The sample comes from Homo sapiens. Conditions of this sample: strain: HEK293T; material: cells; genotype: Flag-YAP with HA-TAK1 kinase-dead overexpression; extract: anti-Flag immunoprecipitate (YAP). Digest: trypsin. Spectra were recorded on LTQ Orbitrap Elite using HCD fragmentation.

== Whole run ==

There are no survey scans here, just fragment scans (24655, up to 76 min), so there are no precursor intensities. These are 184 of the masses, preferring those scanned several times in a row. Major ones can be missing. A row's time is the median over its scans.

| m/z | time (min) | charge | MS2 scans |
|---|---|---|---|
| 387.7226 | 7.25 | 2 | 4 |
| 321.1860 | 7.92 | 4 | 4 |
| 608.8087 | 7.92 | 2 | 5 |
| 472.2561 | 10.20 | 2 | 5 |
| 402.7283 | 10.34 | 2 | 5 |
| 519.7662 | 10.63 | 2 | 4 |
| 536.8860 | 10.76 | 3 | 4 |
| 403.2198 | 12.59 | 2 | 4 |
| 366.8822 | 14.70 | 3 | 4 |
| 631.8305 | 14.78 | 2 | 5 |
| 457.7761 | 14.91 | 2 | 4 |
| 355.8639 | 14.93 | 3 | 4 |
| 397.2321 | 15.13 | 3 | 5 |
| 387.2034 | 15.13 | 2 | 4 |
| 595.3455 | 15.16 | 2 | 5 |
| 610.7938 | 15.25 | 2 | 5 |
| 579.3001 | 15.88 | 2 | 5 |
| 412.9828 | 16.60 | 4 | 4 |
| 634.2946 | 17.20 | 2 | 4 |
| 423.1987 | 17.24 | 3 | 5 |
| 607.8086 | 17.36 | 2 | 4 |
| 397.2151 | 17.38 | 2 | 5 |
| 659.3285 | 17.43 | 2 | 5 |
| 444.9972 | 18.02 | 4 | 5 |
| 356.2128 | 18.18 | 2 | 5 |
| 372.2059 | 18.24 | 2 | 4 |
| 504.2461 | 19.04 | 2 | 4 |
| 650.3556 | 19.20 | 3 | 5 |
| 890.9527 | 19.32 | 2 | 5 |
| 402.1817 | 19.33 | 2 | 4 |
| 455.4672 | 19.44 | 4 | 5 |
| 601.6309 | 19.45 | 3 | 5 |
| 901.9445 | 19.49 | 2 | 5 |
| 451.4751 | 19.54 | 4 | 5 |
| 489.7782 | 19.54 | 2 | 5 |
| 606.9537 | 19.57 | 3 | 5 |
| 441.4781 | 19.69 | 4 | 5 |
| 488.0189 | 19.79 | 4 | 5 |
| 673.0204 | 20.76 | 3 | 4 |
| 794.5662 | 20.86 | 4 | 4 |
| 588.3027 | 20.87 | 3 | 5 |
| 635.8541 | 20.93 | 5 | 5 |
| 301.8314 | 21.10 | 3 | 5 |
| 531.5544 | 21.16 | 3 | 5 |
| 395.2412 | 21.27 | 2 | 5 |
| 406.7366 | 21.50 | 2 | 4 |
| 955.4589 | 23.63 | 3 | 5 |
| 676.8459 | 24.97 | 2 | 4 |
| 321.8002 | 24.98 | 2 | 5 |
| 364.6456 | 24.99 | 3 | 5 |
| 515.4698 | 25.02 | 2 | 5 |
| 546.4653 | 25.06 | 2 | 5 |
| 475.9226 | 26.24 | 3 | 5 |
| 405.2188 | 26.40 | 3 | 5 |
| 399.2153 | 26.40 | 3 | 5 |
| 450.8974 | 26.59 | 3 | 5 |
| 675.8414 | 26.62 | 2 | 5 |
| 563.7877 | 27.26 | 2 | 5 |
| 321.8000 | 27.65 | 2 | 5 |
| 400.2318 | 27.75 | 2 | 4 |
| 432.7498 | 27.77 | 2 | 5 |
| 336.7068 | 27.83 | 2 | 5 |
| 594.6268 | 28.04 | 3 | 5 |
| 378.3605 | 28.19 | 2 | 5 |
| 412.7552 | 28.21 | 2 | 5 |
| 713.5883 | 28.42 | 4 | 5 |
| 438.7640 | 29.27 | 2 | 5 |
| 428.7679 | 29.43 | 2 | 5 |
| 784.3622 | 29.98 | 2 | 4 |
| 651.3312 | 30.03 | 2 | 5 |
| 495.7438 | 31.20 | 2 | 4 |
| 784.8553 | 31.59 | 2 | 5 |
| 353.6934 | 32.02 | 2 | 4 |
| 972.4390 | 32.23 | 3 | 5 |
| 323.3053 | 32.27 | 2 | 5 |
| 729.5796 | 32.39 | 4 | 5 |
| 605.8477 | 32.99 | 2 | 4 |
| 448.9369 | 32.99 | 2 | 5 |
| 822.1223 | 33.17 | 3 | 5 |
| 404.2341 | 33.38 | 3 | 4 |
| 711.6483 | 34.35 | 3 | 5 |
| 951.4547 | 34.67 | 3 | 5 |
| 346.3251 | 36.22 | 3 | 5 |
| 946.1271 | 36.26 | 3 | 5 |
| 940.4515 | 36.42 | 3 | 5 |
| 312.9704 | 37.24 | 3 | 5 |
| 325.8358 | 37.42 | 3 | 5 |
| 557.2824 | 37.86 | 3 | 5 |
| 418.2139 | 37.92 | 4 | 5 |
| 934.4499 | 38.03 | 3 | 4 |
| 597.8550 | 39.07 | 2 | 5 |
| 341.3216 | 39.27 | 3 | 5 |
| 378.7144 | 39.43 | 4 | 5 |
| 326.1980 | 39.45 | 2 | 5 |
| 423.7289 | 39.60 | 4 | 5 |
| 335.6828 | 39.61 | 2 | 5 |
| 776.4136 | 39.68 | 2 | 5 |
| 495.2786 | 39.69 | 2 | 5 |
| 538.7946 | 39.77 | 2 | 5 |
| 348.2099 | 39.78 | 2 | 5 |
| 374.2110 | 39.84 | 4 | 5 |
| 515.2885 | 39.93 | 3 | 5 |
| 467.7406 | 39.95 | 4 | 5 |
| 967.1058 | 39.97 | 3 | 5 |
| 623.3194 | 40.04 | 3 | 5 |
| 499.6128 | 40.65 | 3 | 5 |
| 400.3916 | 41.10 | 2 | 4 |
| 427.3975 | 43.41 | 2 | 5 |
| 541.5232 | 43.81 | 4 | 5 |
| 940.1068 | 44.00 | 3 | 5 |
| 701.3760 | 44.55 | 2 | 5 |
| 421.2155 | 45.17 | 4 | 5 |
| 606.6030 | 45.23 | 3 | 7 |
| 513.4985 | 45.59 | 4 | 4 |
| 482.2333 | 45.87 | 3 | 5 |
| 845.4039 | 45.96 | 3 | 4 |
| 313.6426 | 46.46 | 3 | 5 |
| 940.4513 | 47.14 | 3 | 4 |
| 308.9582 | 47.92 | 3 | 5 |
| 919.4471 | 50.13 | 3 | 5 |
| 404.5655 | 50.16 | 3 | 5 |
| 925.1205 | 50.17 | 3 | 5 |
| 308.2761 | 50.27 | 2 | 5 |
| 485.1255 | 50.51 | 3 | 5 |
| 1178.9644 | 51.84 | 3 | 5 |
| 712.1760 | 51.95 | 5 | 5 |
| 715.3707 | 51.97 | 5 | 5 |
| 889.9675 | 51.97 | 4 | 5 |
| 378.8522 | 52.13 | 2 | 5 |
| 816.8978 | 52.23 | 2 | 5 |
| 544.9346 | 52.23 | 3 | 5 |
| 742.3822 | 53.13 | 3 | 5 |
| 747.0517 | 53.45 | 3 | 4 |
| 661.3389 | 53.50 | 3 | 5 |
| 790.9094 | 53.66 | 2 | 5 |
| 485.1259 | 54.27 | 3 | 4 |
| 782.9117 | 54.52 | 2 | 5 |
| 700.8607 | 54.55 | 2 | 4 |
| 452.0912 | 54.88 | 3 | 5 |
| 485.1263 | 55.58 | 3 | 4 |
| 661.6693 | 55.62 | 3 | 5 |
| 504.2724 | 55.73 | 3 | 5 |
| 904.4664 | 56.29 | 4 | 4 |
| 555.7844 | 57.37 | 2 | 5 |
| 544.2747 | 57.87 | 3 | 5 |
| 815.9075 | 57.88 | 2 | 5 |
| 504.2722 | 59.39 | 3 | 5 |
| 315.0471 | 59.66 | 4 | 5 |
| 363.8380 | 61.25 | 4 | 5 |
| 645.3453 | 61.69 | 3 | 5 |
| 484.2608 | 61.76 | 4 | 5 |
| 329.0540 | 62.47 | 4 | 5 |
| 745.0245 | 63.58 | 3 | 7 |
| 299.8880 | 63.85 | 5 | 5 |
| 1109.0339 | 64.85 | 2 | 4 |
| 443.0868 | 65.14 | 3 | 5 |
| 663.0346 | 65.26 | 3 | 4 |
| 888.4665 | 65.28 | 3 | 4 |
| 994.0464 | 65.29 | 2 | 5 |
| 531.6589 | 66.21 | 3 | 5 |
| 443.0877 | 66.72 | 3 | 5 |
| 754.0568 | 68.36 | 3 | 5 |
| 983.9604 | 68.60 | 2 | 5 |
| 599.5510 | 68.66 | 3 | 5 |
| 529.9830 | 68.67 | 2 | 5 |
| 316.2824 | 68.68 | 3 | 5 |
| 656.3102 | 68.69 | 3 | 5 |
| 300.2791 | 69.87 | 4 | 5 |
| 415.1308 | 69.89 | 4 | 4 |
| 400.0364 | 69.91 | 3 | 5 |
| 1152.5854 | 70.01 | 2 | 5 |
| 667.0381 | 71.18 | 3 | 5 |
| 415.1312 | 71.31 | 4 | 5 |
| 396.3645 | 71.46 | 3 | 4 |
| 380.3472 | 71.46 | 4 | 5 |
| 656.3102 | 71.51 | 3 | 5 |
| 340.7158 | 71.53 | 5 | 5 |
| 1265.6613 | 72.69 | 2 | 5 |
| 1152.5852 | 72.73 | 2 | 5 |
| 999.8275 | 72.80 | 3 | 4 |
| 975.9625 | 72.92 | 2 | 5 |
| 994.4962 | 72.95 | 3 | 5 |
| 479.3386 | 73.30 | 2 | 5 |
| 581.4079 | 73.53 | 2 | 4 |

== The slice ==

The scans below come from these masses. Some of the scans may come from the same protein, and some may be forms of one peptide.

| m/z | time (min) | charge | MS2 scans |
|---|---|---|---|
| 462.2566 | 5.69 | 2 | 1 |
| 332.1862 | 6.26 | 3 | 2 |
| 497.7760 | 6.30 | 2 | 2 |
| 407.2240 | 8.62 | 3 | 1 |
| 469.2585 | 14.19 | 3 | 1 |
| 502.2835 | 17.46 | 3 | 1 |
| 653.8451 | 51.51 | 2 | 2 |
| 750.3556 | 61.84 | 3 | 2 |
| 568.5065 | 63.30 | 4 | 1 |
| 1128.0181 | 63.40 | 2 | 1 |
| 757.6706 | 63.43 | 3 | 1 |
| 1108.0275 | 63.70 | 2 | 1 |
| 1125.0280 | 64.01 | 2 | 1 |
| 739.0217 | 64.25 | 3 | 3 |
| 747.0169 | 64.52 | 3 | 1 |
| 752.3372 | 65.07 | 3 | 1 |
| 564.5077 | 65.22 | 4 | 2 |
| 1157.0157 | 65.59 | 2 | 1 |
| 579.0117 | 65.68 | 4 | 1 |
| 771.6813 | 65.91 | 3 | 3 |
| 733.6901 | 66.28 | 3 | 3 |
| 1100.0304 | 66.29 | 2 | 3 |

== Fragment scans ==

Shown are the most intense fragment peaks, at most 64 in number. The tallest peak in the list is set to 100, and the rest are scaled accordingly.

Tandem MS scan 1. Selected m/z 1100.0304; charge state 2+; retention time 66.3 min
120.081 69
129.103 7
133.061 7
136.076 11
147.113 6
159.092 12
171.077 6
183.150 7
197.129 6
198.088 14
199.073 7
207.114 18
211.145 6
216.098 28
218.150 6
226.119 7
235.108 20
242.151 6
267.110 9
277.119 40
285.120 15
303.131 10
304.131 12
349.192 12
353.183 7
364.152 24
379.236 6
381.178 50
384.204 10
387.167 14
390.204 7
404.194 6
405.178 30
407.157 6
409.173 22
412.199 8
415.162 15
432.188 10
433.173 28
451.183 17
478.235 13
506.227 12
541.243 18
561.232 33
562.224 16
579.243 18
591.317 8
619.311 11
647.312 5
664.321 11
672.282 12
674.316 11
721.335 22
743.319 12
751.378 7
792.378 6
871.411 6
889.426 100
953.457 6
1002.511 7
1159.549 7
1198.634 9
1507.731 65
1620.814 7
Putative peptide: QSSFEIPD[Dehydrated]DVPLPAGWEMAK (low); else QSSFEIPDD[Dehydrated]VPLPAGWEMAK (low)
Source protein: Transcriptional coactivator YAP1 (YAP1, P46937)
Peak assignments (first sequence): 120.081 -> F immonium; 129.103 -> y_1-H2O; 147.113 -> y_1; 159.092 -> W immonium; 183.150 -> IP-CO internal; 197.129 -> VP internal; 198.088 -> b_2-H2O; 199.073 -> b_2-NH3; 207.114 -> SF-CO internal; 211.145 -> IP internal; 216.098 -> b_2; 218.150 -> y_2; 226.119 -> PAG internal; 235.108 -> SF internal; 277.119 -> FE internal; 285.120 -> b_3-H2O; 303.131 -> b_3; 349.192 -> y_3; 364.152 -> SFE internal; 379.236 -> PLPA internal; 390.204 -> FEI internal; 409.173 -> PD[Dehydrated]DV internal; 412.199 -> PAGW internal; 432.188 -> b_4-H2O; 433.173 -> b_4-NH3; 451.183 -> SSFE internal; 478.235 -> y_4; 506.227 -> PD[Dehydrated]DVP internal; 541.243 -> PAGWE internal; 561.232 -> b_5-H2O; 579.243 -> b_5; 619.311 -> PD[Dehydrated]DVPL internal; 664.321 -> y_5; 672.282 -> PAGWEM internal; 674.316 -> b_6-H2O; 721.335 -> y_6; 792.378 -> y_7; 871.411 -> y_8-H2O; 889.426 -> y_8; 1002.511 -> y_9; 1198.634 -> y_11; 1507.731 -> y_14; 1620.814 -> y_15

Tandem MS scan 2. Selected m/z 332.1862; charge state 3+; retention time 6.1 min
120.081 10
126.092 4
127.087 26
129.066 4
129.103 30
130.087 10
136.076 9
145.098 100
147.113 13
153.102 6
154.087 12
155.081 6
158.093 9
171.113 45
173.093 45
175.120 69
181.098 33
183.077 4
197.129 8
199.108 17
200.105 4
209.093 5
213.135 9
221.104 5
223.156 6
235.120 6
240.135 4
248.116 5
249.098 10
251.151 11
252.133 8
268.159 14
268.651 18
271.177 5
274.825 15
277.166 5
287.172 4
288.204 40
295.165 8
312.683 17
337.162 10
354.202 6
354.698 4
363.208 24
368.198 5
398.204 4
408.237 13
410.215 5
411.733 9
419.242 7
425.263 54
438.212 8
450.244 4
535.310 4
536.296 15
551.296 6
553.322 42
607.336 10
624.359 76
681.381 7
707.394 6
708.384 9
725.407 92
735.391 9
Putative peptide: ATPTAQHLR (high)
Source protein: Transcriptional coactivator YAP1 (YAP1, P46937)
Peak assignments: 145.098 -> a_2; 155.081 -> b_2-H2O; 158.093 -> y_1-NH3; 171.113 -> TP-CO internal; 173.093 -> b_2; 175.120 -> y_1; 181.098 -> TP-H2O internal; 199.108 -> TP internal; 200.105 -> AQ internal; 213.135 -> y_3 2+; 223.156 -> HL-CO internal; 251.151 -> HL internal; 252.133 -> b_3-H2O; 268.651 -> y_4-NH3 2+; 271.177 -> y_2-NH3; 274.825 -> y_7 3+; 277.166 -> y_4 2+; 288.204 -> y_2; 312.683 -> y_5 2+; 337.162 -> AQH internal; 354.202 -> y_6-H2O 2+; 354.698 -> y_6-NH3 2+; 363.208 -> y_6 2+; 398.204 -> PTAQ internal; 408.237 -> y_3-NH3; 411.733 -> y_7 2+; 425.263 -> y_3; 438.212 -> TAQH internal; 450.244 -> AQHL internal; 535.310 -> y_4-H2O; 536.296 -> y_4-NH3; 553.322 -> y_4; 607.336 -> y_5-NH3; 624.359 -> y_5; 707.394 -> y_6-H2O; 708.384 -> y_6-NH3; 725.407 -> y_6

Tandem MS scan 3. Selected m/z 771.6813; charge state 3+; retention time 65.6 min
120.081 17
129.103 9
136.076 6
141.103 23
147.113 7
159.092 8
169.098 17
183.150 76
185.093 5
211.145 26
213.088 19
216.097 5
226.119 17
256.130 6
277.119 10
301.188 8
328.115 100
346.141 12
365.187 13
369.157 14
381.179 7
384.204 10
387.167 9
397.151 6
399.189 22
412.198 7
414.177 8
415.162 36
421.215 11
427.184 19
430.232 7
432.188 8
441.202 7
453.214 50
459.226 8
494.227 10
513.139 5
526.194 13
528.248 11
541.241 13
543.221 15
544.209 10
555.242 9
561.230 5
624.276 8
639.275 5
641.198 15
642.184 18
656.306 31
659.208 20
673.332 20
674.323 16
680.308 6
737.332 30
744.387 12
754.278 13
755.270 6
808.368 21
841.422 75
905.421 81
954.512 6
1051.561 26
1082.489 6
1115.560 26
Putative peptide: QSS[Phospho]FEIPDDVPLPAGWEM[Oxidation]AK (medium); else QS[Phospho]SFEIPDDVPLPAGWEM[Oxidation]AK (very low)
Source protein: Transcriptional coactivator YAP1 (YAP1, P46937)
Peak assignments (first sequence): 120.081 -> F immonium; 129.103 -> y_1-H2O; 147.113 -> y_1; 159.092 -> W immonium; 216.097 -> b_2; 226.119 -> PAG internal; 301.188 -> y_3-CH4SO; 328.115 -> PDD internal; 365.187 -> y_3; 412.198 -> PAGW internal; 421.215 -> y_8-CH4SO 2+; 427.184 -> PDDV internal; 430.232 -> y_4-CH4SO; 432.188 -> b_4-H3PO4; 441.202 -> IPDD internal; 453.214 -> y_8 2+; 494.227 -> y_4; 513.139 -> b_4-NH3; 541.241 -> PAGWE internal; 561.230 -> b_5-H3PO4; 641.198 -> b_5-H2O; 642.184 -> b_5-NH3; 659.208 -> b_5; 673.332 -> y_6-CH4SO; 674.323 -> b_6-H3PO4; 680.308 -> y_5; 737.332 -> y_6; 754.278 -> b_6-H2O; 755.270 -> b_6-NH3; 808.368 -> y_7; 841.422 -> y_8-CH4SO; 905.421 -> y_8; 954.512 -> y_9-CH4SO; 1051.561 -> y_10-CH4SO; 1115.560 -> y_10

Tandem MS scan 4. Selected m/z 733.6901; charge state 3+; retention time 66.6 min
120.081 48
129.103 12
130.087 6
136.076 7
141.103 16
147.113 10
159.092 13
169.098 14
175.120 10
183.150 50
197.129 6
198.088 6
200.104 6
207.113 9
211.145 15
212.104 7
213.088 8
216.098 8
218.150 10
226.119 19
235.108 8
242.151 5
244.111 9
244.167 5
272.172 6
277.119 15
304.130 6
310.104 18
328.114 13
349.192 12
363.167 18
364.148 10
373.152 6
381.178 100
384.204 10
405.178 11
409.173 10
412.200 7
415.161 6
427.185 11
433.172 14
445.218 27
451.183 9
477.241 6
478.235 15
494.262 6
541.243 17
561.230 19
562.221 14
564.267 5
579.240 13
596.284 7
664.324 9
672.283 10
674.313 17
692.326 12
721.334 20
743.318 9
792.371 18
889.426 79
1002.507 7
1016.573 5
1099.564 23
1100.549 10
Putative peptide: unassigned

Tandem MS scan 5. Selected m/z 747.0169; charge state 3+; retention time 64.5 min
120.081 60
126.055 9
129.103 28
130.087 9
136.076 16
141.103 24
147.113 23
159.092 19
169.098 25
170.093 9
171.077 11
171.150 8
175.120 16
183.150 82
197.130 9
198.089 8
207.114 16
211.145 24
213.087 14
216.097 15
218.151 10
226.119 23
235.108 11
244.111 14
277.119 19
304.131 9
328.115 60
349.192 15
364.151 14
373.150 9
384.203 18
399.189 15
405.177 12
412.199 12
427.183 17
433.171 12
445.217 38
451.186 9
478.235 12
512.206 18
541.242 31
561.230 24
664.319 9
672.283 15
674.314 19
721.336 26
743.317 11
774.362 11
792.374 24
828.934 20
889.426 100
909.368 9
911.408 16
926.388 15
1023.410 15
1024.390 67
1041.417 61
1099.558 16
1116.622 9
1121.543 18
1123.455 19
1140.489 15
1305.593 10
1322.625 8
Putative peptide: QSSFEIPDDVPLPAGWEMAK and a sodium ion in place of a proton (+21.982 Da), position not fixed by the fragments (fairly high)
Source protein: Transcriptional coactivator YAP1 (YAP1, P46937)
Peak assignments: 120.081 -> F immonium; 129.103 -> y_1-H2O; 130.087 -> y_1-NH3; 141.103 -> PA-CO internal; 147.113 -> y_1; 159.092 -> W immonium; 169.098 -> PA internal; 183.150 -> IP-CO internal; 197.130 -> VP internal; 198.089 -> b_2-H2O; 207.114 -> SF-CO internal; 211.145 -> IP internal; 213.087 -> PD internal; 216.097 -> b_2; 218.151 -> y_2; 226.119 -> PAG internal; 235.108 -> SF internal; 244.111 -> GW internal; 277.119 -> FE internal; 349.192 -> y_3; 364.151 -> SFE internal; 373.150 -> GWE internal; 412.199 -> PAGW internal; 433.171 -> b_4-NH3; 445.217 -> y_8 2+; 451.186 -> SSFE internal; 478.235 -> y_4; 541.242 -> PAGWE internal; 561.230 -> b_5-H2O; 664.319 -> y_5; 672.283 -> PAGWEM internal; 674.314 -> b_6-H2O; 721.336 -> y_6; 774.362 -> y_14 2+; 792.374 -> y_7; 889.426 -> y_8; 1023.410 -> b_9-H2O; 1024.390 -> b_9-NH3; 1041.417 -> b_9; 1099.558 -> y_10; 1123.455 -> b_10-NH3; 1140.489 -> b_10

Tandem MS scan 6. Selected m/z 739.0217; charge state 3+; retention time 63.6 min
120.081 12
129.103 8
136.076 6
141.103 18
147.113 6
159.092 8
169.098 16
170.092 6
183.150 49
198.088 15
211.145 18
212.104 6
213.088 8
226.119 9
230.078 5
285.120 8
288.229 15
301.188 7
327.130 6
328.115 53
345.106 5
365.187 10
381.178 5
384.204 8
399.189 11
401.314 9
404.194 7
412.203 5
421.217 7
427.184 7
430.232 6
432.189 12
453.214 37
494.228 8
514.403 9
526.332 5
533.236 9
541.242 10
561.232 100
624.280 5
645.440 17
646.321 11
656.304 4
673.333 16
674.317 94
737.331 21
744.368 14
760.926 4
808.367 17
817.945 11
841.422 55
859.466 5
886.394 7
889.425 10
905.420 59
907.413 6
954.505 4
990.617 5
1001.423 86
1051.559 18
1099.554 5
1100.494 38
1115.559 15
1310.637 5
Putative peptide: QSS[Dehydrated]FEIPDDVPLPAGWEM[Oxidation]AK (very low); else QS[Dehydrated]SFEIPDDVPLPAGWEM[Oxidation]AK (very low); else QSSFE[Dehydrated]IPDDVPLPAGWEM[Oxidation]AK (very low)
Source protein: Transcriptional coactivator YAP1 (YAP1, P46937), if the peptide is right
Peak assignments (first sequence): 120.081 -> F immonium; 129.103 -> y_1-H2O; 141.103 -> PA-CO internal; 147.113 -> y_1; 159.092 -> W immonium; 169.098 -> PA internal; 183.150 -> IP-CO internal; 198.088 -> b_2-H2O; 211.145 -> IP internal; 213.088 -> PD internal; 226.119 -> PAG internal; 285.120 -> b_3; 301.188 -> y_3-CH4SO; 328.115 -> PDD internal; 365.187 -> y_3; 404.194 -> a_4; 421.217 -> y_8-CH4SO 2+; 427.184 -> PDDV internal; 430.232 -> y_4-CH4SO; 432.189 -> b_4; 453.214 -> y_8 2+; 494.228 -> y_4; 533.236 -> a_5; 541.242 -> PAGWE internal; 561.232 -> b_5; 646.321 -> a_6; 656.304 -> b_6-H2O; 673.333 -> y_6-CH4SO; 674.317 -> b_6; 737.331 -> y_6; 744.368 -> y_7-CH4SO; 808.367 -> y_7; 841.422 -> y_8-CH4SO; 886.394 -> b_8; 905.420 -> y_8; 954.505 -> y_9-CH4SO; 1001.423 -> b_9; 1051.559 -> y_10-CH4SO; 1100.494 -> b_10; 1115.559 -> y_10; 1310.637 -> b_12

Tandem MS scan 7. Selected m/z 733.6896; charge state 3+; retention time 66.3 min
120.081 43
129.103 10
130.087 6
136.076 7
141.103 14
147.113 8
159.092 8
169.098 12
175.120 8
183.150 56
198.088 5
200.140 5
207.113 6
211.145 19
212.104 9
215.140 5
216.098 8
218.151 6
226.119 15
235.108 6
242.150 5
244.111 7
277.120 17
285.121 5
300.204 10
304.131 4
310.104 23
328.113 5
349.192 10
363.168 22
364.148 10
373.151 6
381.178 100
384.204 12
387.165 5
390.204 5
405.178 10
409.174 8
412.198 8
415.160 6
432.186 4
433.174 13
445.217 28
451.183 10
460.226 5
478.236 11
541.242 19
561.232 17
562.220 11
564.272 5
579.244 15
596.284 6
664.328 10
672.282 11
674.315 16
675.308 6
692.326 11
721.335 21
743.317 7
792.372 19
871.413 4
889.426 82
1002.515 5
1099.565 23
Putative peptide: no confident match

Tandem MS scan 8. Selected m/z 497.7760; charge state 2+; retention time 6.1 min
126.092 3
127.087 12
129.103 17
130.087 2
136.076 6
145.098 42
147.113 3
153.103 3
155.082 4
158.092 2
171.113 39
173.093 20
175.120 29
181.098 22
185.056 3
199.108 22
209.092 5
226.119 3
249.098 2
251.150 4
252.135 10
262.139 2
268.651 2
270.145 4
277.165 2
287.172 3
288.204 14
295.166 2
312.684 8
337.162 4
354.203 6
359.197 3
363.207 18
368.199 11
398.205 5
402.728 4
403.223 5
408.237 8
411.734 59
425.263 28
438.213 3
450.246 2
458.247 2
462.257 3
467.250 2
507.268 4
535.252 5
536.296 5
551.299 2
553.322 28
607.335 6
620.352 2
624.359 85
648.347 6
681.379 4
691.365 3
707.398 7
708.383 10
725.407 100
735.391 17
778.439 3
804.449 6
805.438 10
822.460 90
The same neutral mass as scan 2, at another charge and at about the same time. Shared peaks include scan 2's y_3, y_4, y_4 2+, y_5, y_5 2+, y_6, y_6 2+ and y_7 2+.
Putative peptide: ATPTAQHLR (high)
Source protein: Transcriptional coactivator YAP1 (YAP1, P46937)
Peak assignments: 145.098 -> a_2; 155.082 -> b_2-H2O; 158.092 -> y_1-NH3; 171.113 -> TP-CO internal; 173.093 -> b_2; 175.120 -> y_1; 181.098 -> TP-H2O internal; 199.108 -> TP internal; 251.150 -> HL internal; 252.135 -> b_3-H2O; 268.651 -> y_4-NH3 2+; 270.145 -> b_3; 277.165 -> y_4 2+; 288.204 -> y_2; 312.684 -> y_5 2+; 337.162 -> AQH internal; 354.203 -> y_6-H2O 2+; 363.207 -> y_6 2+; 398.205 -> PTAQ internal; 402.728 -> y_7-H2O 2+; 403.223 -> y_7-NH3 2+; 408.237 -> y_3-NH3; 411.734 -> y_7 2+; 425.263 -> y_3; 438.213 -> TAQH internal; 450.246 -> AQHL internal; 462.257 -> y_8 2+; 536.296 -> y_4-NH3; 553.322 -> y_4; 607.335 -> y_5-NH3; 624.359 -> y_5; 648.347 -> PTAQHL internal; 707.398 -> y_6-H2O; 708.383 -> y_6-NH3; 725.407 -> y_6; 804.449 -> y_7-H2O; 805.438 -> y_7-NH3; 822.460 -> y_7

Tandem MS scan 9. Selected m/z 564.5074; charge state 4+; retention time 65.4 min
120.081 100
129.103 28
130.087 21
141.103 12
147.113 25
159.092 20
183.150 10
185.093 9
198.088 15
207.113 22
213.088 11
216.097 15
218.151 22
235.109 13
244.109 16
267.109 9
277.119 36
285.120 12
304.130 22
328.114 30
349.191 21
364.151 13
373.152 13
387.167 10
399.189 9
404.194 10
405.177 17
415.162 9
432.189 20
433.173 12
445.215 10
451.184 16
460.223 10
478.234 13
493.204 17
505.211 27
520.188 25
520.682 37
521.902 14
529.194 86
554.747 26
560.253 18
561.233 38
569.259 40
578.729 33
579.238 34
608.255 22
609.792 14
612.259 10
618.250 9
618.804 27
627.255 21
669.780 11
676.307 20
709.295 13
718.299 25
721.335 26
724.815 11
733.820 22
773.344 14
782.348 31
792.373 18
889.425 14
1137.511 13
Putative peptide: none found

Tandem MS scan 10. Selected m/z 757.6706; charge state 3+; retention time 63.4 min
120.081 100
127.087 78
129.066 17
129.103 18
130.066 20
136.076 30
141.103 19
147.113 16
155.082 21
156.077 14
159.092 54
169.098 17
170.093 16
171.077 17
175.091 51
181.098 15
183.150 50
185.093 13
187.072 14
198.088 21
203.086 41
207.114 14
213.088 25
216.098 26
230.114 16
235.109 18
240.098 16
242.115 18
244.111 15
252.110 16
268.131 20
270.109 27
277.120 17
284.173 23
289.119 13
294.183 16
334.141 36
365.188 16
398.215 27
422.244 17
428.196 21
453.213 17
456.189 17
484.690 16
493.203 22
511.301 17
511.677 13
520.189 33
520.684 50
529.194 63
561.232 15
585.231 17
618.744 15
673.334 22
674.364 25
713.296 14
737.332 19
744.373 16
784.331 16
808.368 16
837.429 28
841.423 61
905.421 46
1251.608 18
Putative peptide: QSSFEIPDDVPLPAGWEM[Oxidation]AK plus a calcium ion in place of two protons (+37.947 Da), site not determined (low)
Source protein: Transcriptional coactivator YAP1 (YAP1, P46937), if the peptide is right
Peak assignments: 120.081 -> F immonium; 129.103 -> y_1-H2O; 147.113 -> y_1; 159.092 -> W immonium; 198.088 -> b_2-H2O; 216.098 -> b_2; 365.188 -> y_3; 453.213 -> y_8 2+; 520.189 -> GWEM[Oxidation] internal; 561.232 -> b_5-H2O; 673.334 -> y_6-CH4SO; 737.332 -> y_6; 744.373 -> y_7-CH4SO; 808.368 -> y_7; 841.423 -> y_8-CH4SO; 905.421 -> y_8

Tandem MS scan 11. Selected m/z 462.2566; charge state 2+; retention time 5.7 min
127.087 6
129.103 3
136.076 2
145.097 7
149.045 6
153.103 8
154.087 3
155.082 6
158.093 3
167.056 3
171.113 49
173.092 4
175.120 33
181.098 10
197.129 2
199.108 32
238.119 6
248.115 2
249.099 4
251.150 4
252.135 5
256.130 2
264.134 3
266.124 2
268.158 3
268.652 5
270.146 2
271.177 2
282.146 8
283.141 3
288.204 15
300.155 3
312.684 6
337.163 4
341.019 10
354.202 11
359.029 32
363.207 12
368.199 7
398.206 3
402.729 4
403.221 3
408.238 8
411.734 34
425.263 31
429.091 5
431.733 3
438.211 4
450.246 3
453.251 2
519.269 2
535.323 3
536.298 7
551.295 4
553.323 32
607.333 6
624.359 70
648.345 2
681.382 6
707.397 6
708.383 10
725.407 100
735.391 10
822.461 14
Against scan 2, the neutral mass is about 71.04 Da lighter. The peaks in common include that scan's y_2, y_3, y_4, y_5, y_5 2+, y_6, y_6 2+ and y_7 2+.
Putative peptide: TPTAQHLR (high)
Source protein: Transcriptional coactivator YAP1 (YAP1, P46937)
Peak assignments: 145.097 -> TA-CO internal; 155.082 -> TA-H2O internal; 158.093 -> y_1-NH3; 171.113 -> a_2; 173.092 -> TA internal; 175.120 -> y_1; 181.098 -> b_2-H2O; 199.108 -> b_2; 251.150 -> HL internal; 252.135 -> PTA-H2O internal; 266.124 -> QH internal; 268.652 -> y_4-NH3 2+; 270.146 -> PTA internal; 271.177 -> y_2-NH3; 282.146 -> b_3-H2O; 288.204 -> y_2; 300.155 -> b_3; 312.684 -> y_5 2+; 337.163 -> AQH internal; 354.202 -> y_6-H2O 2+; 363.207 -> y_6 2+; 398.206 -> PTAQ internal; 402.729 -> y_7-H2O 2+; 403.221 -> y_7-NH3 2+; 408.238 -> y_3-NH3; 411.734 -> y_7 2+; 425.263 -> y_3; 438.211 -> TAQH internal; 450.246 -> AQHL internal; 453.251 -> precursor-H2O 2+; 536.298 -> y_4-NH3; 553.323 -> y_4; 607.333 -> y_5-NH3; 624.359 -> y_5; 648.345 -> PTAQHL internal; 707.397 -> y_6-H2O; 708.383 -> y_6-NH3; 725.407 -> y_6; 822.461 -> y_7

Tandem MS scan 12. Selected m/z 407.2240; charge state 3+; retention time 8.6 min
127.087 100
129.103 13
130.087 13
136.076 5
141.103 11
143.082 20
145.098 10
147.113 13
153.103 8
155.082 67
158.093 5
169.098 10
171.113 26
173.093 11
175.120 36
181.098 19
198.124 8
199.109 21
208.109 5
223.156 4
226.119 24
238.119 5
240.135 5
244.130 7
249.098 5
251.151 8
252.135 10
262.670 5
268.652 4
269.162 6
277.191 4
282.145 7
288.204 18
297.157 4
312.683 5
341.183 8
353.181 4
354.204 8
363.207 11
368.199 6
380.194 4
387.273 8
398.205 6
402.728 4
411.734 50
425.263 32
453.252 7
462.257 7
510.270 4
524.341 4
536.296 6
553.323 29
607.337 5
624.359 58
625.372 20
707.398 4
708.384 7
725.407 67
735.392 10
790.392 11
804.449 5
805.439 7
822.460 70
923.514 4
Relative to scan 8, the neutral mass is about 225.11 Da heavier. The peaks in common include that scan's y_4, y_5, y_5 2+, y_6, y_6 2+, y_7, y_7 2+ and y_8 2+. Shifted by that mass: scan 8's b_2 to 398.205 (b_5 here).
Putative peptide: GPAATPTAQHLR (high)
Source protein: Transcriptional coactivator YAP1 (YAP1, P46937)
Peak assignments: 127.087 -> a_2; 141.103 -> PA-CO internal; 143.082 -> AA internal; 145.098 -> AT-CO internal; 155.082 -> b_2; 158.093 -> y_1-NH3; 169.098 -> PA internal; 171.113 -> TP-CO internal; 173.093 -> AT internal; 175.120 -> y_1; 181.098 -> TP-H2O internal; 198.124 -> a_3; 199.109 -> TP internal; 208.109 -> b_3-H2O; 223.156 -> HL-CO internal; 226.119 -> b_3; 240.135 -> PAA internal; 244.130 -> AAT internal; 251.151 -> HL internal; 268.652 -> y_4-NH3 2+; 269.162 -> a_4; 288.204 -> y_2; 297.157 -> b_4; 312.683 -> y_5 2+; 341.183 -> PAAT internal; 354.204 -> y_6-H2O 2+; 363.207 -> y_6 2+; 380.194 -> b_5-H2O; 398.205 -> b_5; 402.728 -> y_7-H2O 2+; 411.734 -> y_7 2+; 425.263 -> y_3; 453.252 -> y_8-H2O 2+; 462.257 -> y_8 2+; 536.296 -> y_4-NH3; 553.323 -> y_4; 607.337 -> y_5-NH3; 624.359 -> y_5; 707.398 -> y_6-H2O; 708.384 -> y_6-NH3; 725.407 -> y_6; 804.449 -> y_7-H2O; 805.439 -> y_7-NH3; 822.460 -> y_7; 923.514 -> y_8

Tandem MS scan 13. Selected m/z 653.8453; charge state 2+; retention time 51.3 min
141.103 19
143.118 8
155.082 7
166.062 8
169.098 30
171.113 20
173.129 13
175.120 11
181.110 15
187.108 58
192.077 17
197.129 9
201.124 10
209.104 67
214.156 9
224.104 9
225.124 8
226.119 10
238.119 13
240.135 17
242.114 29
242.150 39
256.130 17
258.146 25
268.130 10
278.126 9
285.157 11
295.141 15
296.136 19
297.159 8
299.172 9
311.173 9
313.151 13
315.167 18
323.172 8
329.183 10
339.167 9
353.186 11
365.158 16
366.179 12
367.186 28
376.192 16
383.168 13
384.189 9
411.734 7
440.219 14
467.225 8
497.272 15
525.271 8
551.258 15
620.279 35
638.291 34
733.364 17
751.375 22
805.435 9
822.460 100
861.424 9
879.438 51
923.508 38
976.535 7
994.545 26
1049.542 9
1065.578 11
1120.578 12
Relative to scan 12, the neutral mass is about 87.03 Da heavier. Shared peaks include scan 12's y_1, y_7, y_7 2+ and y_8. Shifted by that mass: that scan's b_2 to 242.114 (b_3 here), b_3 to 313.151 (b_4 here), b_4 to 384.189 (b_5 here).
Putative peptide: SGPAATPTAQHLR (fairly high)
Source protein: Transcriptional coactivator YAP1 (YAP1, P46937)
Peak assignments: 175.120 -> y_1; 224.104 -> b_3-H2O; 226.119 -> GPA internal; 240.135 -> PAA internal; 242.114 -> b_3; 285.157 -> a_4; 295.141 -> b_4-H2O; 297.159 -> GPAA internal; 313.151 -> b_4; 366.179 -> b_5-H2O; 384.189 -> b_5; 411.734 -> y_7 2+; 467.225 -> b_6-H2O; 805.435 -> y_7-NH3; 822.460 -> y_7; 923.508 -> y_8; 976.535 -> y_9-H2O; 994.545 -> y_9; 1065.578 -> y_10

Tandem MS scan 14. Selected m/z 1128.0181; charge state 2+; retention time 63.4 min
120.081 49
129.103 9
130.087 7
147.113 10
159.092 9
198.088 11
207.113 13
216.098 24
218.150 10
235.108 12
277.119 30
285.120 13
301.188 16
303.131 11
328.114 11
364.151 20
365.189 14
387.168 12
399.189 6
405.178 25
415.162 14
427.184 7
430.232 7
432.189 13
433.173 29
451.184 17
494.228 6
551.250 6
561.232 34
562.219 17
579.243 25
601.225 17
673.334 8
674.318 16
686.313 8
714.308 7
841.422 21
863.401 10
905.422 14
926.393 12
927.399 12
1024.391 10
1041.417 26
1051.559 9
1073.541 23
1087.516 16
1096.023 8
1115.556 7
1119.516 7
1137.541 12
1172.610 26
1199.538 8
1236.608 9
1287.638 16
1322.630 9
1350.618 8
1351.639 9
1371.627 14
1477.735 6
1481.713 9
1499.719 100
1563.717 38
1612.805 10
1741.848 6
Compared with scan 5, this peptide measures about 15.99 Da heavier. The peaks in common include that scan's b_2, b_9, y_1 and y_2. Shifted by that mass: scan 5's y_3 to 365.189, y_4 to 494.228, y_8 to 905.422, y_10 to 1115.556.
Putative peptide: QSSFEIPDDVPLPAGWEM[Oxidation]AK and a sodium ion in place of a proton (+21.982 Da), position not fixed by the fragments (fairly high)
Source protein: Transcriptional coactivator YAP1 (YAP1, P46937)
Peak assignments: 120.081 -> F immonium; 129.103 -> y_1-H2O; 130.087 -> y_1-NH3; 147.113 -> y_1; 159.092 -> W immonium; 198.088 -> b_2-H2O; 207.113 -> SF-CO internal; 216.098 -> b_2; 218.150 -> y_2; 235.108 -> SF internal; 277.119 -> FE internal; 285.120 -> b_3-H2O; 301.188 -> y_3-CH4SO; 303.131 -> b_3; 364.151 -> SFE internal; 365.189 -> y_3; 430.232 -> y_4-CH4SO; 432.189 -> b_4-H2O; 433.173 -> b_4-NH3; 451.184 -> SSFE internal; 494.228 -> y_4; 551.250 -> a_5; 561.232 -> b_5-H2O; 562.219 -> b_5-NH3; 579.243 -> b_5; 673.334 -> y_6-CH4SO; 674.318 -> b_6-H2O; 841.422 -> y_8-CH4SO; 905.422 -> y_8; 1024.391 -> b_9-NH3; 1041.417 -> b_9; 1051.559 -> y_10-CH4SO; 1096.023 -> precursor-CH4SO 2+; 1115.556 -> y_10; 1119.516 -> precursor-NH3 2+; 1287.638 -> y_12-CH4SO; 1322.630 -> a_12; 1350.618 -> b_12; 1351.639 -> y_12; 1499.719 -> y_14-CH4SO; 1563.717 -> y_14; 1612.805 -> y_15-CH4SO; 1741.848 -> y_16-CH4SO

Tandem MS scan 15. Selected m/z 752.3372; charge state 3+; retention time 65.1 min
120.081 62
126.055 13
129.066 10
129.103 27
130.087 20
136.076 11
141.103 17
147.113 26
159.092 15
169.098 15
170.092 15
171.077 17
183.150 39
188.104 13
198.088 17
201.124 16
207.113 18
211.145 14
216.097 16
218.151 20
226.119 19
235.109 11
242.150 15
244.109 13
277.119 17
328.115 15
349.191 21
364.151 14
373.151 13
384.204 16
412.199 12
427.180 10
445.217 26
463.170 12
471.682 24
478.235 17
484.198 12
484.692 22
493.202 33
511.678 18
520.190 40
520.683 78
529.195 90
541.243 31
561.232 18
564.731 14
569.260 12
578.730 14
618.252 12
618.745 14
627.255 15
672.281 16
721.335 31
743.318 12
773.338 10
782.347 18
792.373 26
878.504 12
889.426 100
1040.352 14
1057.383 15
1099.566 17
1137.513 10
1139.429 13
Relative to scan 5, this peptide measures about 15.96 Da heavier. Shared peaks include that scan's y_2, y_3, y_4, y_6, y_7, y_8, y_8 2+ and y_10. Shifted by that mass, divided by the ion's charge: that scan's b_9 to 1057.383, y_14 2+ to 782.347.
Putative peptide: QSSFEIPDDVPLPAGWEMAK, carrying a calcium ion in place of two protons (+37.947 Da) at an undetermined site (fairly high)
Source protein: Transcriptional coactivator YAP1 (YAP1, P46937)
Peak assignments: 120.081 -> F immonium; 129.103 -> y_1-H2O; 130.087 -> y_1-NH3; 147.113 -> y_1; 159.092 -> W immonium; 188.104 -> a_2; 198.088 -> b_2-H2O; 201.124 -> y_2-NH3; 216.097 -> b_2; 218.151 -> y_2; 226.119 -> PAG internal; 349.191 -> y_3; 364.151 -> SFE internal; 373.151 -> GWE internal; 412.199 -> PAGW internal; 445.217 -> y_8 2+; 478.235 -> y_4; 541.243 -> PAGWE internal; 561.232 -> b_5-H2O; 672.281 -> PAGWEM internal; 721.335 -> y_6; 773.338 -> y_14-H2O 2+; 782.347 -> y_14 2+; 792.373 -> y_7; 889.426 -> y_8; 1040.352 -> b_9-NH3; 1057.383 -> b_9; 1099.566 -> y_10; 1139.429 -> b_10-NH3

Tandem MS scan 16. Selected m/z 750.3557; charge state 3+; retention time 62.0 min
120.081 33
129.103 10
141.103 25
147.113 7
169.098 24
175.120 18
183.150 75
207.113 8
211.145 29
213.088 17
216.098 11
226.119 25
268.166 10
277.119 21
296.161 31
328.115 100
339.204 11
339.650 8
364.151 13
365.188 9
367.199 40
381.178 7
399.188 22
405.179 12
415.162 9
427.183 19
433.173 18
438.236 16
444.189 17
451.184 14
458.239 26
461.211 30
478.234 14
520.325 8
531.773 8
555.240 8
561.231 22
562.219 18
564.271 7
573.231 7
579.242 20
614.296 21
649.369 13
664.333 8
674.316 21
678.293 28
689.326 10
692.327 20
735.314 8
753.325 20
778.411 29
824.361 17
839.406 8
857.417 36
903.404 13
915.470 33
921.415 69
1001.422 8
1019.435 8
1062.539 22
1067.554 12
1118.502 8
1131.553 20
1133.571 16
Putative peptide: QSSFEIPDDVPLPAGW[Dioxidation]EMAK (low); else QSSFEIPDDVPLPAGWEM[Dioxidation]AK (low)
Source protein: Transcriptional coactivator YAP1 (YAP1, P46937)
Peak assignments (first sequence): 120.081 -> F immonium; 129.103 -> y_1-H2O; 147.113 -> y_1; 216.098 -> b_2; 226.119 -> PAG internal; 328.115 -> PDD internal; 339.204 -> LPAG internal; 339.650 -> y_5-H2O 2+; 364.151 -> SFE internal; 427.183 -> PDDV internal; 433.173 -> b_4-NH3; 444.189 -> PAGW[Dioxidation] internal; 451.184 -> SSFE internal; 461.211 -> y_8 2+; 478.234 -> y_4; 561.231 -> b_5-H2O; 562.219 -> b_5-NH3; 573.231 -> PAGW[Dioxidation]E internal; 579.242 -> b_5; 664.333 -> a_6; 674.316 -> b_6-H2O; 678.293 -> y_5-H2O; 692.327 -> b_6; 735.314 -> y_6-H2O; 753.325 -> y_6; 824.361 -> y_7; 903.404 -> y_8-H2O; 921.415 -> y_8; 1001.422 -> b_9-H2O; 1019.435 -> b_9; 1118.502 -> b_10; 1131.553 -> y_10

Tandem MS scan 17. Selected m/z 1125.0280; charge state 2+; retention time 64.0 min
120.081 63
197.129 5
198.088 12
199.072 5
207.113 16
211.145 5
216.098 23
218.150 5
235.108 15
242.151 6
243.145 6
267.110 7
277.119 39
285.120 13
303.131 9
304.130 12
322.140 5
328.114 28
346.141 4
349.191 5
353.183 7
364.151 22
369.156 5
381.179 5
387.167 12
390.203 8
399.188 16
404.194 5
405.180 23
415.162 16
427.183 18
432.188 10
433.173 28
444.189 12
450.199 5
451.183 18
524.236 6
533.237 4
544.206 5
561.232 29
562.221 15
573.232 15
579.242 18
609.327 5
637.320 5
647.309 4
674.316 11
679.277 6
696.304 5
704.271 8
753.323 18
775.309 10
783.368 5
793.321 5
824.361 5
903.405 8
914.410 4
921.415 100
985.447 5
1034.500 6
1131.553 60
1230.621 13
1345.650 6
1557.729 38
Putative peptide: QSSFEIPDDVPLPAGWEM[Dioxidation]AK (low); else QSSFEIPDDVPLPAGW[Dioxidation]EMAK (low)
Source protein: Transcriptional coactivator YAP1 (YAP1, P46937)
Peak assignments (first sequence): 120.081 -> F immonium; 197.129 -> VP internal; 198.088 -> b_2-H2O; 199.072 -> b_2-NH3; 207.113 -> SF-CO internal; 211.145 -> IP internal; 216.098 -> b_2; 218.150 -> y_2; 235.108 -> SF internal; 277.119 -> FE internal; 285.120 -> b_3-H2O; 303.131 -> b_3; 304.130 -> SSF-H2O internal; 322.140 -> SSF internal; 328.114 -> PDD internal; 364.151 -> y_3-NH3; 381.179 -> y_3; 390.203 -> FEI internal; 427.183 -> PDDV internal; 432.188 -> b_4-H2O; 433.173 -> b_4-NH3; 444.189 -> AGWE internal; 450.199 -> b_4; 451.183 -> SSFE internal; 524.236 -> PDDVP internal; 561.232 -> b_5-H2O; 562.221 -> b_5-NH3; 579.242 -> b_5; 637.320 -> PDDVPL internal; 674.316 -> b_6-H2O; 679.277 -> y_5-NH3; 696.304 -> y_5; 704.271 -> PAGWEM[Dioxidation] internal; 753.323 -> y_6; 824.361 -> y_7; 903.405 -> y_8-H2O; 921.415 -> y_8; 1034.500 -> y_9; 1131.553 -> y_10; 1230.621 -> y_11; 1345.650 -> y_12; 1557.729 -> y_14

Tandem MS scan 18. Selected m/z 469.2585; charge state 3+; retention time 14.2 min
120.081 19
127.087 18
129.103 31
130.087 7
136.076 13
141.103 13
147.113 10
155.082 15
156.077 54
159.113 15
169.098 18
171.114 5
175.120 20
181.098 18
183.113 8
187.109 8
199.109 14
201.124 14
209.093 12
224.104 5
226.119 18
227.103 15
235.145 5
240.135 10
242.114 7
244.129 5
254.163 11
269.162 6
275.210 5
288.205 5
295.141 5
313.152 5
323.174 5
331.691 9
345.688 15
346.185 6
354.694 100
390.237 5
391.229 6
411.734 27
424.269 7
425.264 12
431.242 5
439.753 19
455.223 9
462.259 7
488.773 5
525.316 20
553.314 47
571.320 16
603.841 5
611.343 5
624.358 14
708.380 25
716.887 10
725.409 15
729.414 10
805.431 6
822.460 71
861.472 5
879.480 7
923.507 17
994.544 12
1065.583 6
Against scan 13, this peptide measures about 99.08 Da heavier. The peaks in common include scan 13's y_1, y_7, y_7 2+, y_8, y_9 and y_10.
Putative peptide: VSGPAATPTAQHLR (high)
Source protein: Transcriptional coactivator YAP1 (YAP1, P46937)
Peak assignments: 127.087 -> GP-CO internal; 155.082 -> GP internal; 159.113 -> a_2; 169.098 -> b_2-H2O; 171.114 -> TP-CO internal; 175.120 -> y_1; 181.098 -> TP-H2O internal; 187.109 -> b_2; 199.109 -> TP internal; 224.104 -> SGP-H2O internal; 226.119 -> b_3-H2O; 240.135 -> PAA internal; 242.114 -> SGP internal; 244.129 -> b_3; 288.205 -> y_2; 313.152 -> SGPA internal; 323.174 -> b_4-H2O; 354.694 -> y_6-NH3 2+; 411.734 -> y_7 2+; 425.264 -> y_3; 462.259 -> y_8 2+; 488.773 -> y_9-H2O 2+; 624.358 -> y_5; 708.380 -> y_6-NH3; 725.409 -> y_6; 805.431 -> y_7-NH3; 822.460 -> y_7; 923.507 -> y_8; 994.544 -> y_9; 1065.583 -> y_10

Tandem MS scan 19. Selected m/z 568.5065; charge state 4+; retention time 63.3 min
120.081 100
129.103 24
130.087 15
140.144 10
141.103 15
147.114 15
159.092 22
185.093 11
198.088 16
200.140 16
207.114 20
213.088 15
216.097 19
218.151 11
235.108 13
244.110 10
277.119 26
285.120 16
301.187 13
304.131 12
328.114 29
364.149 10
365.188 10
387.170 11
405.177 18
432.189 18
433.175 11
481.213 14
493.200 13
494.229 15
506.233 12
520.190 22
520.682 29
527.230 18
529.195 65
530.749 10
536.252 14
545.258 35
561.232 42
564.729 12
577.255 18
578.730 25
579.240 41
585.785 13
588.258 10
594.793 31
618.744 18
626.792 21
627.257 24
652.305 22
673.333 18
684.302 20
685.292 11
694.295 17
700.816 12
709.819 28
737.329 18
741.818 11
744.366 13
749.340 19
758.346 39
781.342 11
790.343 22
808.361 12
Putative peptide: unknown

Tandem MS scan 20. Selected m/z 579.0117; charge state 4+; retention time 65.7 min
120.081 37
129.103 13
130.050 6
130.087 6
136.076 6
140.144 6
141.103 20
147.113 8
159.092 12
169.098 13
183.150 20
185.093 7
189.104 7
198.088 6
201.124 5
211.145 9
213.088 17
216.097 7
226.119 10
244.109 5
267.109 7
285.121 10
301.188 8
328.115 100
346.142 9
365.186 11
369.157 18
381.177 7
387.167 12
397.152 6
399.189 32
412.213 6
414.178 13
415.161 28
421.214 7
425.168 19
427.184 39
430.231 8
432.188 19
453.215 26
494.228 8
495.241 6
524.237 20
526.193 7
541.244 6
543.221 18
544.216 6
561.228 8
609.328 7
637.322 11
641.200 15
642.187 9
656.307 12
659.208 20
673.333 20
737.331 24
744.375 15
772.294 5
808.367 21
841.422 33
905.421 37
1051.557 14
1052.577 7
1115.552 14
Against scan 14, the neutral mass is about 58.00 Da heavier. Recurring here: that scan's b_2, y_1, y_3, y_4, y_8 and y_10.
Putative peptide: QSS[Phospho]FEIPDDVPLPAGWEM[Oxidation]AK (medium); else QS[Phospho]SFEIPDDVPLPAGWEM[Oxidation]AK (very low)
Source protein: Transcriptional coactivator YAP1 (YAP1, P46937)
Peak assignments (first sequence): 120.081 -> F immonium; 129.103 -> y_1-H2O; 130.087 -> y_1-NH3; 147.113 -> y_1; 159.092 -> W immonium; 198.088 -> b_2-H2O; 201.124 -> y_2-NH3; 216.097 -> b_2; 226.119 -> PAG internal; 285.121 -> b_3-H3PO4; 301.188 -> y_3-CH4SO; 328.115 -> PDD internal; 365.186 -> y_3; 421.214 -> y_8-CH4SO 2+; 427.184 -> PDDV internal; 430.231 -> y_4-CH4SO; 432.188 -> b_4-H3PO4; 453.215 -> y_8 2+; 494.228 -> y_4; 524.237 -> PDDVP internal; 541.244 -> PAGWE internal; 561.228 -> b_5-H3PO4; 637.322 -> PDDVPL internal; 641.200 -> b_5-H2O; 642.187 -> b_5-NH3; 659.208 -> b_5; 673.333 -> y_6-CH4SO; 737.331 -> y_6; 772.294 -> b_6; 808.367 -> y_7; 841.422 -> y_8-CH4SO; 905.421 -> y_8; 1051.557 -> y_10-CH4SO; 1115.552 -> y_10

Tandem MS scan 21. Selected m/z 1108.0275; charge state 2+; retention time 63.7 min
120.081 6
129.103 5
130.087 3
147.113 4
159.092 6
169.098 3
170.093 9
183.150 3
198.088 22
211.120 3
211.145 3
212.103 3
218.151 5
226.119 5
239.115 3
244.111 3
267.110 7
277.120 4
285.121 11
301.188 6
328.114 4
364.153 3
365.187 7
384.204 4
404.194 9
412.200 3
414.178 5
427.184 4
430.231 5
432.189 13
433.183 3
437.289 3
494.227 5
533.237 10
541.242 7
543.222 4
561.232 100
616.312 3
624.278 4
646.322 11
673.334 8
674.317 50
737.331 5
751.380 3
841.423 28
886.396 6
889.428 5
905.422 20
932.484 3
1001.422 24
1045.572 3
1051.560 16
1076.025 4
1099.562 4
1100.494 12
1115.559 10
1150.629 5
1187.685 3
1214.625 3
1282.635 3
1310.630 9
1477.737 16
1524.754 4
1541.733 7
Putative peptide: QSS[Dehydrated]FEIPDDVPLPAGWEM[Oxidation]AK (low); else QS[Dehydrated]SFEIPDDVPLPAGWEM[Oxidation]AK (very low); else S[Dehydrated]QSFEIPDDVPLPAGWEM[Oxidation]AK (very low)
Source protein: Transcriptional coactivator YAP1 (YAP1, P46937), if the peptide is right
Peak assignments (first sequence): 120.081 -> F immonium; 129.103 -> y_1-H2O; 130.087 -> y_1-NH3; 147.113 -> y_1; 159.092 -> W immonium; 169.098 -> PA internal; 183.150 -> IP-CO internal; 198.088 -> b_2-H2O; 211.145 -> IP internal; 218.151 -> y_2; 226.119 -> PAG internal; 267.110 -> b_3-H2O; 277.120 -> FE internal; 285.121 -> b_3; 301.188 -> y_3-CH4SO; 328.114 -> PDD internal; 365.187 -> y_3; 404.194 -> a_4; 412.200 -> PAGW internal; 414.178 -> b_4-H2O; 427.184 -> PDDV internal; 430.231 -> y_4-CH4SO; 432.189 -> b_4; 494.227 -> y_4; 533.237 -> a_5; 541.242 -> PAGWE internal; 543.222 -> b_5-H2O; 561.232 -> b_5; 616.312 -> y_5-CH4SO; 646.322 -> a_6; 673.334 -> y_6-CH4SO; 674.317 -> b_6; 737.331 -> y_6; 841.423 -> y_8-CH4SO; 886.396 -> b_8; 905.422 -> y_8; 1001.422 -> b_9; 1051.560 -> y_10-CH4SO; 1076.025 -> precursor-CH4SO 2+; 1100.494 -> b_10; 1115.559 -> y_10; 1150.629 -> y_11-CH4SO; 1214.625 -> y_11; 1282.635 -> a_12; 1310.630 -> b_12; 1477.737 -> y_14-CH4SO; 1541.733 -> y_14

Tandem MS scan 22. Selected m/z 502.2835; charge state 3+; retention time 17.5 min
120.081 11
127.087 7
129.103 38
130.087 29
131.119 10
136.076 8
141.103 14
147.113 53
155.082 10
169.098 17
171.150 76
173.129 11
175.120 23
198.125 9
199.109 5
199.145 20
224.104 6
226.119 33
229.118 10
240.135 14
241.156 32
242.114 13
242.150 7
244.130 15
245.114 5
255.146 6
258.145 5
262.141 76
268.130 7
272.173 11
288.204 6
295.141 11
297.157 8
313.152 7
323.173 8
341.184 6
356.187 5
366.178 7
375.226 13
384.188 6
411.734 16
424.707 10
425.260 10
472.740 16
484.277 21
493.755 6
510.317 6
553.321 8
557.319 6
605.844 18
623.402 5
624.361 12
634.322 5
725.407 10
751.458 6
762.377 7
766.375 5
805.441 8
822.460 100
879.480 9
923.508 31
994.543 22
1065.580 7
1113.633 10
Against scan 18, the neutral mass is about 99.07 Da heavier. Shared peaks include scan 18's y_3, y_5, y_6, y_7, y_7 2+, y_8, y_9 and y_10.
Putative peptide: VVSGPAATPTAQHLR (fairly high)
Source protein: Transcriptional coactivator YAP1 (YAP1, P46937)
Peak assignments: 171.150 -> a_2; 175.120 -> y_1; 199.145 -> b_2; 224.104 -> SGP-H2O internal; 226.119 -> GPA internal; 240.135 -> PAA internal; 242.114 -> SGP internal; 244.130 -> VSG internal; 288.204 -> y_2; 297.157 -> GPAA internal; 313.152 -> SGPA internal; 341.184 -> VSGP internal; 411.734 -> y_7 2+; 425.260 -> y_3; 553.321 -> y_4; 624.361 -> y_5; 725.407 -> y_6; 805.441 -> y_7-NH3; 822.460 -> y_7; 923.508 -> y_8; 994.543 -> y_9; 1065.580 -> y_10

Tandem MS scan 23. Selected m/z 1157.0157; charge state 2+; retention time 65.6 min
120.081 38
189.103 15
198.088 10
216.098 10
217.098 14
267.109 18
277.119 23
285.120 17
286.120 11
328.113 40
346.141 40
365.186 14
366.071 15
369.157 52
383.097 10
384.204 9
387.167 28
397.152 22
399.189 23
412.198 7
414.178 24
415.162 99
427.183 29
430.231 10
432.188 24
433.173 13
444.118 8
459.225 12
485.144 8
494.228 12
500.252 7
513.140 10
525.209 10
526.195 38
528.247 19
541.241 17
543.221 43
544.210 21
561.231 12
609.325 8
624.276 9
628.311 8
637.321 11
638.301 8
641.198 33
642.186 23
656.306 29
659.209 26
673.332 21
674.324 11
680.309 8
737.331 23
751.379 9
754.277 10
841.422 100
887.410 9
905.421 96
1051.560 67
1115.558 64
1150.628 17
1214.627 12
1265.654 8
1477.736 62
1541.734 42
Relative to scan 14, this peptide measures about 58.00 Da heavier. Shared peaks include that scan's b_2, y_3, y_4, y_8 and y_10.
Putative peptide: QSS[Phospho]FEIPDDVPLPAGWEM[Oxidation]AK (medium); else QS[Phospho]SFEIPDDVPLPAGWEM[Oxidation]AK (very low)
Source protein: Transcriptional coactivator YAP1 (YAP1, P46937)
Peak assignments (first sequence): 120.081 -> F immonium; 198.088 -> b_2-H2O; 216.098 -> b_2; 285.120 -> b_3-H3PO4; 328.113 -> PDD internal; 365.186 -> y_3; 366.071 -> b_3-NH3; 383.097 -> b_3; 412.198 -> PAGW internal; 427.183 -> PDDV internal; 430.231 -> y_4-CH4SO; 432.188 -> b_4-H3PO4; 444.118 -> S[Phospho]FE internal; 494.228 -> y_4; 513.140 -> b_4-NH3; 541.241 -> PAGWE internal; 561.231 -> b_5-H3PO4; 637.321 -> PDDVPL internal; 641.198 -> b_5-H2O; 642.186 -> b_5-NH3; 659.209 -> b_5; 673.332 -> y_6-CH4SO; 680.309 -> y_5; 737.331 -> y_6; 754.277 -> b_6-H2O; 841.422 -> y_8-CH4SO; 887.410 -> y_8-H2O; 905.421 -> y_8; 1051.560 -> y_10-CH4SO; 1115.558 -> y_10; 1150.628 -> y_11-CH4SO; 1214.627 -> y_11; 1265.654 -> y_12-CH4SO; 1477.736 -> y_14-CH4SO; 1541.734 -> y_14

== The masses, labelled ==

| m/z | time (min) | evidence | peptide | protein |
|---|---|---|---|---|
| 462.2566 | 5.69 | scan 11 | TPTAQHLR | YAP1 |
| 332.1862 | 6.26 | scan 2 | ATPTAQHLR | YAP1 |
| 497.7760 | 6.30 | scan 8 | ATPTAQHLR | YAP1 |
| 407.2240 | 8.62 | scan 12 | GPAATPTAQHLR | YAP1 |
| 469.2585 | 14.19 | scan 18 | VSGPAATPTAQHLR | YAP1 |
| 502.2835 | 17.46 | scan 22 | VVSGPAATPTAQHLR | YAP1 |
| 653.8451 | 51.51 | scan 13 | SGPAATPTAQHLR | YAP1 |
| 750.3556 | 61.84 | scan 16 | QSSFEIPDDVPLPAGW[Dioxidation]EMAK (site uncertain) | YAP1 |
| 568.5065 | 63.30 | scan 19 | unlabelled | - |
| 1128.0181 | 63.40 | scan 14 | QSSFEIPDDVPLPAGWEM[Oxidation]AK, carrying a sodium ion in place of a proton (+21.982 Da) at an undetermined site | YAP1 |
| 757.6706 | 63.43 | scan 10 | QSSFEIPDDVPLPAGWEM[Oxidation]AK with a calcium ion in place of two protons (+37.947 Da); the site is not settled (only a guess) | YAP1, if the peptide is right |
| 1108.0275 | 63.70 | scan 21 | QSS[Dehydrated]FEIPDDVPLPAGWEM[Oxidation]AK (only a guess) | YAP1, if the peptide is right |
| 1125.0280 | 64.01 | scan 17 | QSSFEIPDDVPLPAGWEM[Dioxidation]AK (site uncertain) | YAP1 |
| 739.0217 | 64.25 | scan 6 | QSS[Dehydrated]FEIPDDVPLPAGWEM[Oxidation]AK (only a guess) | YAP1, if the peptide is right |
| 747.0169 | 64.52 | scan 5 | QSSFEIPDDVPLPAGWEMAK with a sodium ion in place of a proton (+21.982 Da) (unlocalised) | YAP1 |
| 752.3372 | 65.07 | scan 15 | QSSFEIPDDVPLPAGWEMAK, carrying a calcium ion in place of two protons (+37.947 Da) at an undetermined site | YAP1 |
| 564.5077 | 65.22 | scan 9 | unlabelled | - |
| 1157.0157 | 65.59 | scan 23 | QSS[Phospho]FEIPDDVPLPAGWEM[Oxidation]AK (site uncertain) | YAP1 |
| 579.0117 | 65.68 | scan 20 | QSS[Phospho]FEIPDDVPLPAGWEM[Oxidation]AK (site uncertain) | YAP1 |
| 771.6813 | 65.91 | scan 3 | QSS[Phospho]FEIPDDVPLPAGWEM[Oxidation]AK (site uncertain) | YAP1 |
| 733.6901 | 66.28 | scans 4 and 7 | unlabelled | - |
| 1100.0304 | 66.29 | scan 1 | QSSFEIPD[Dehydrated]DVPLPAGWEMAK (site uncertain) | YAP1 |

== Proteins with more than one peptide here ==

- Scans 1, 2, 3, 5, 8, 11, 12, 13, 14, 15, 16, 17, 18, 20, 22 and 23: 7 peptides of Transcriptional coactivator YAP1 (YAP1, P46937). These scans cover residues 147-181 of its 504 residues. Scans 6, 10 and 21 may belong here too.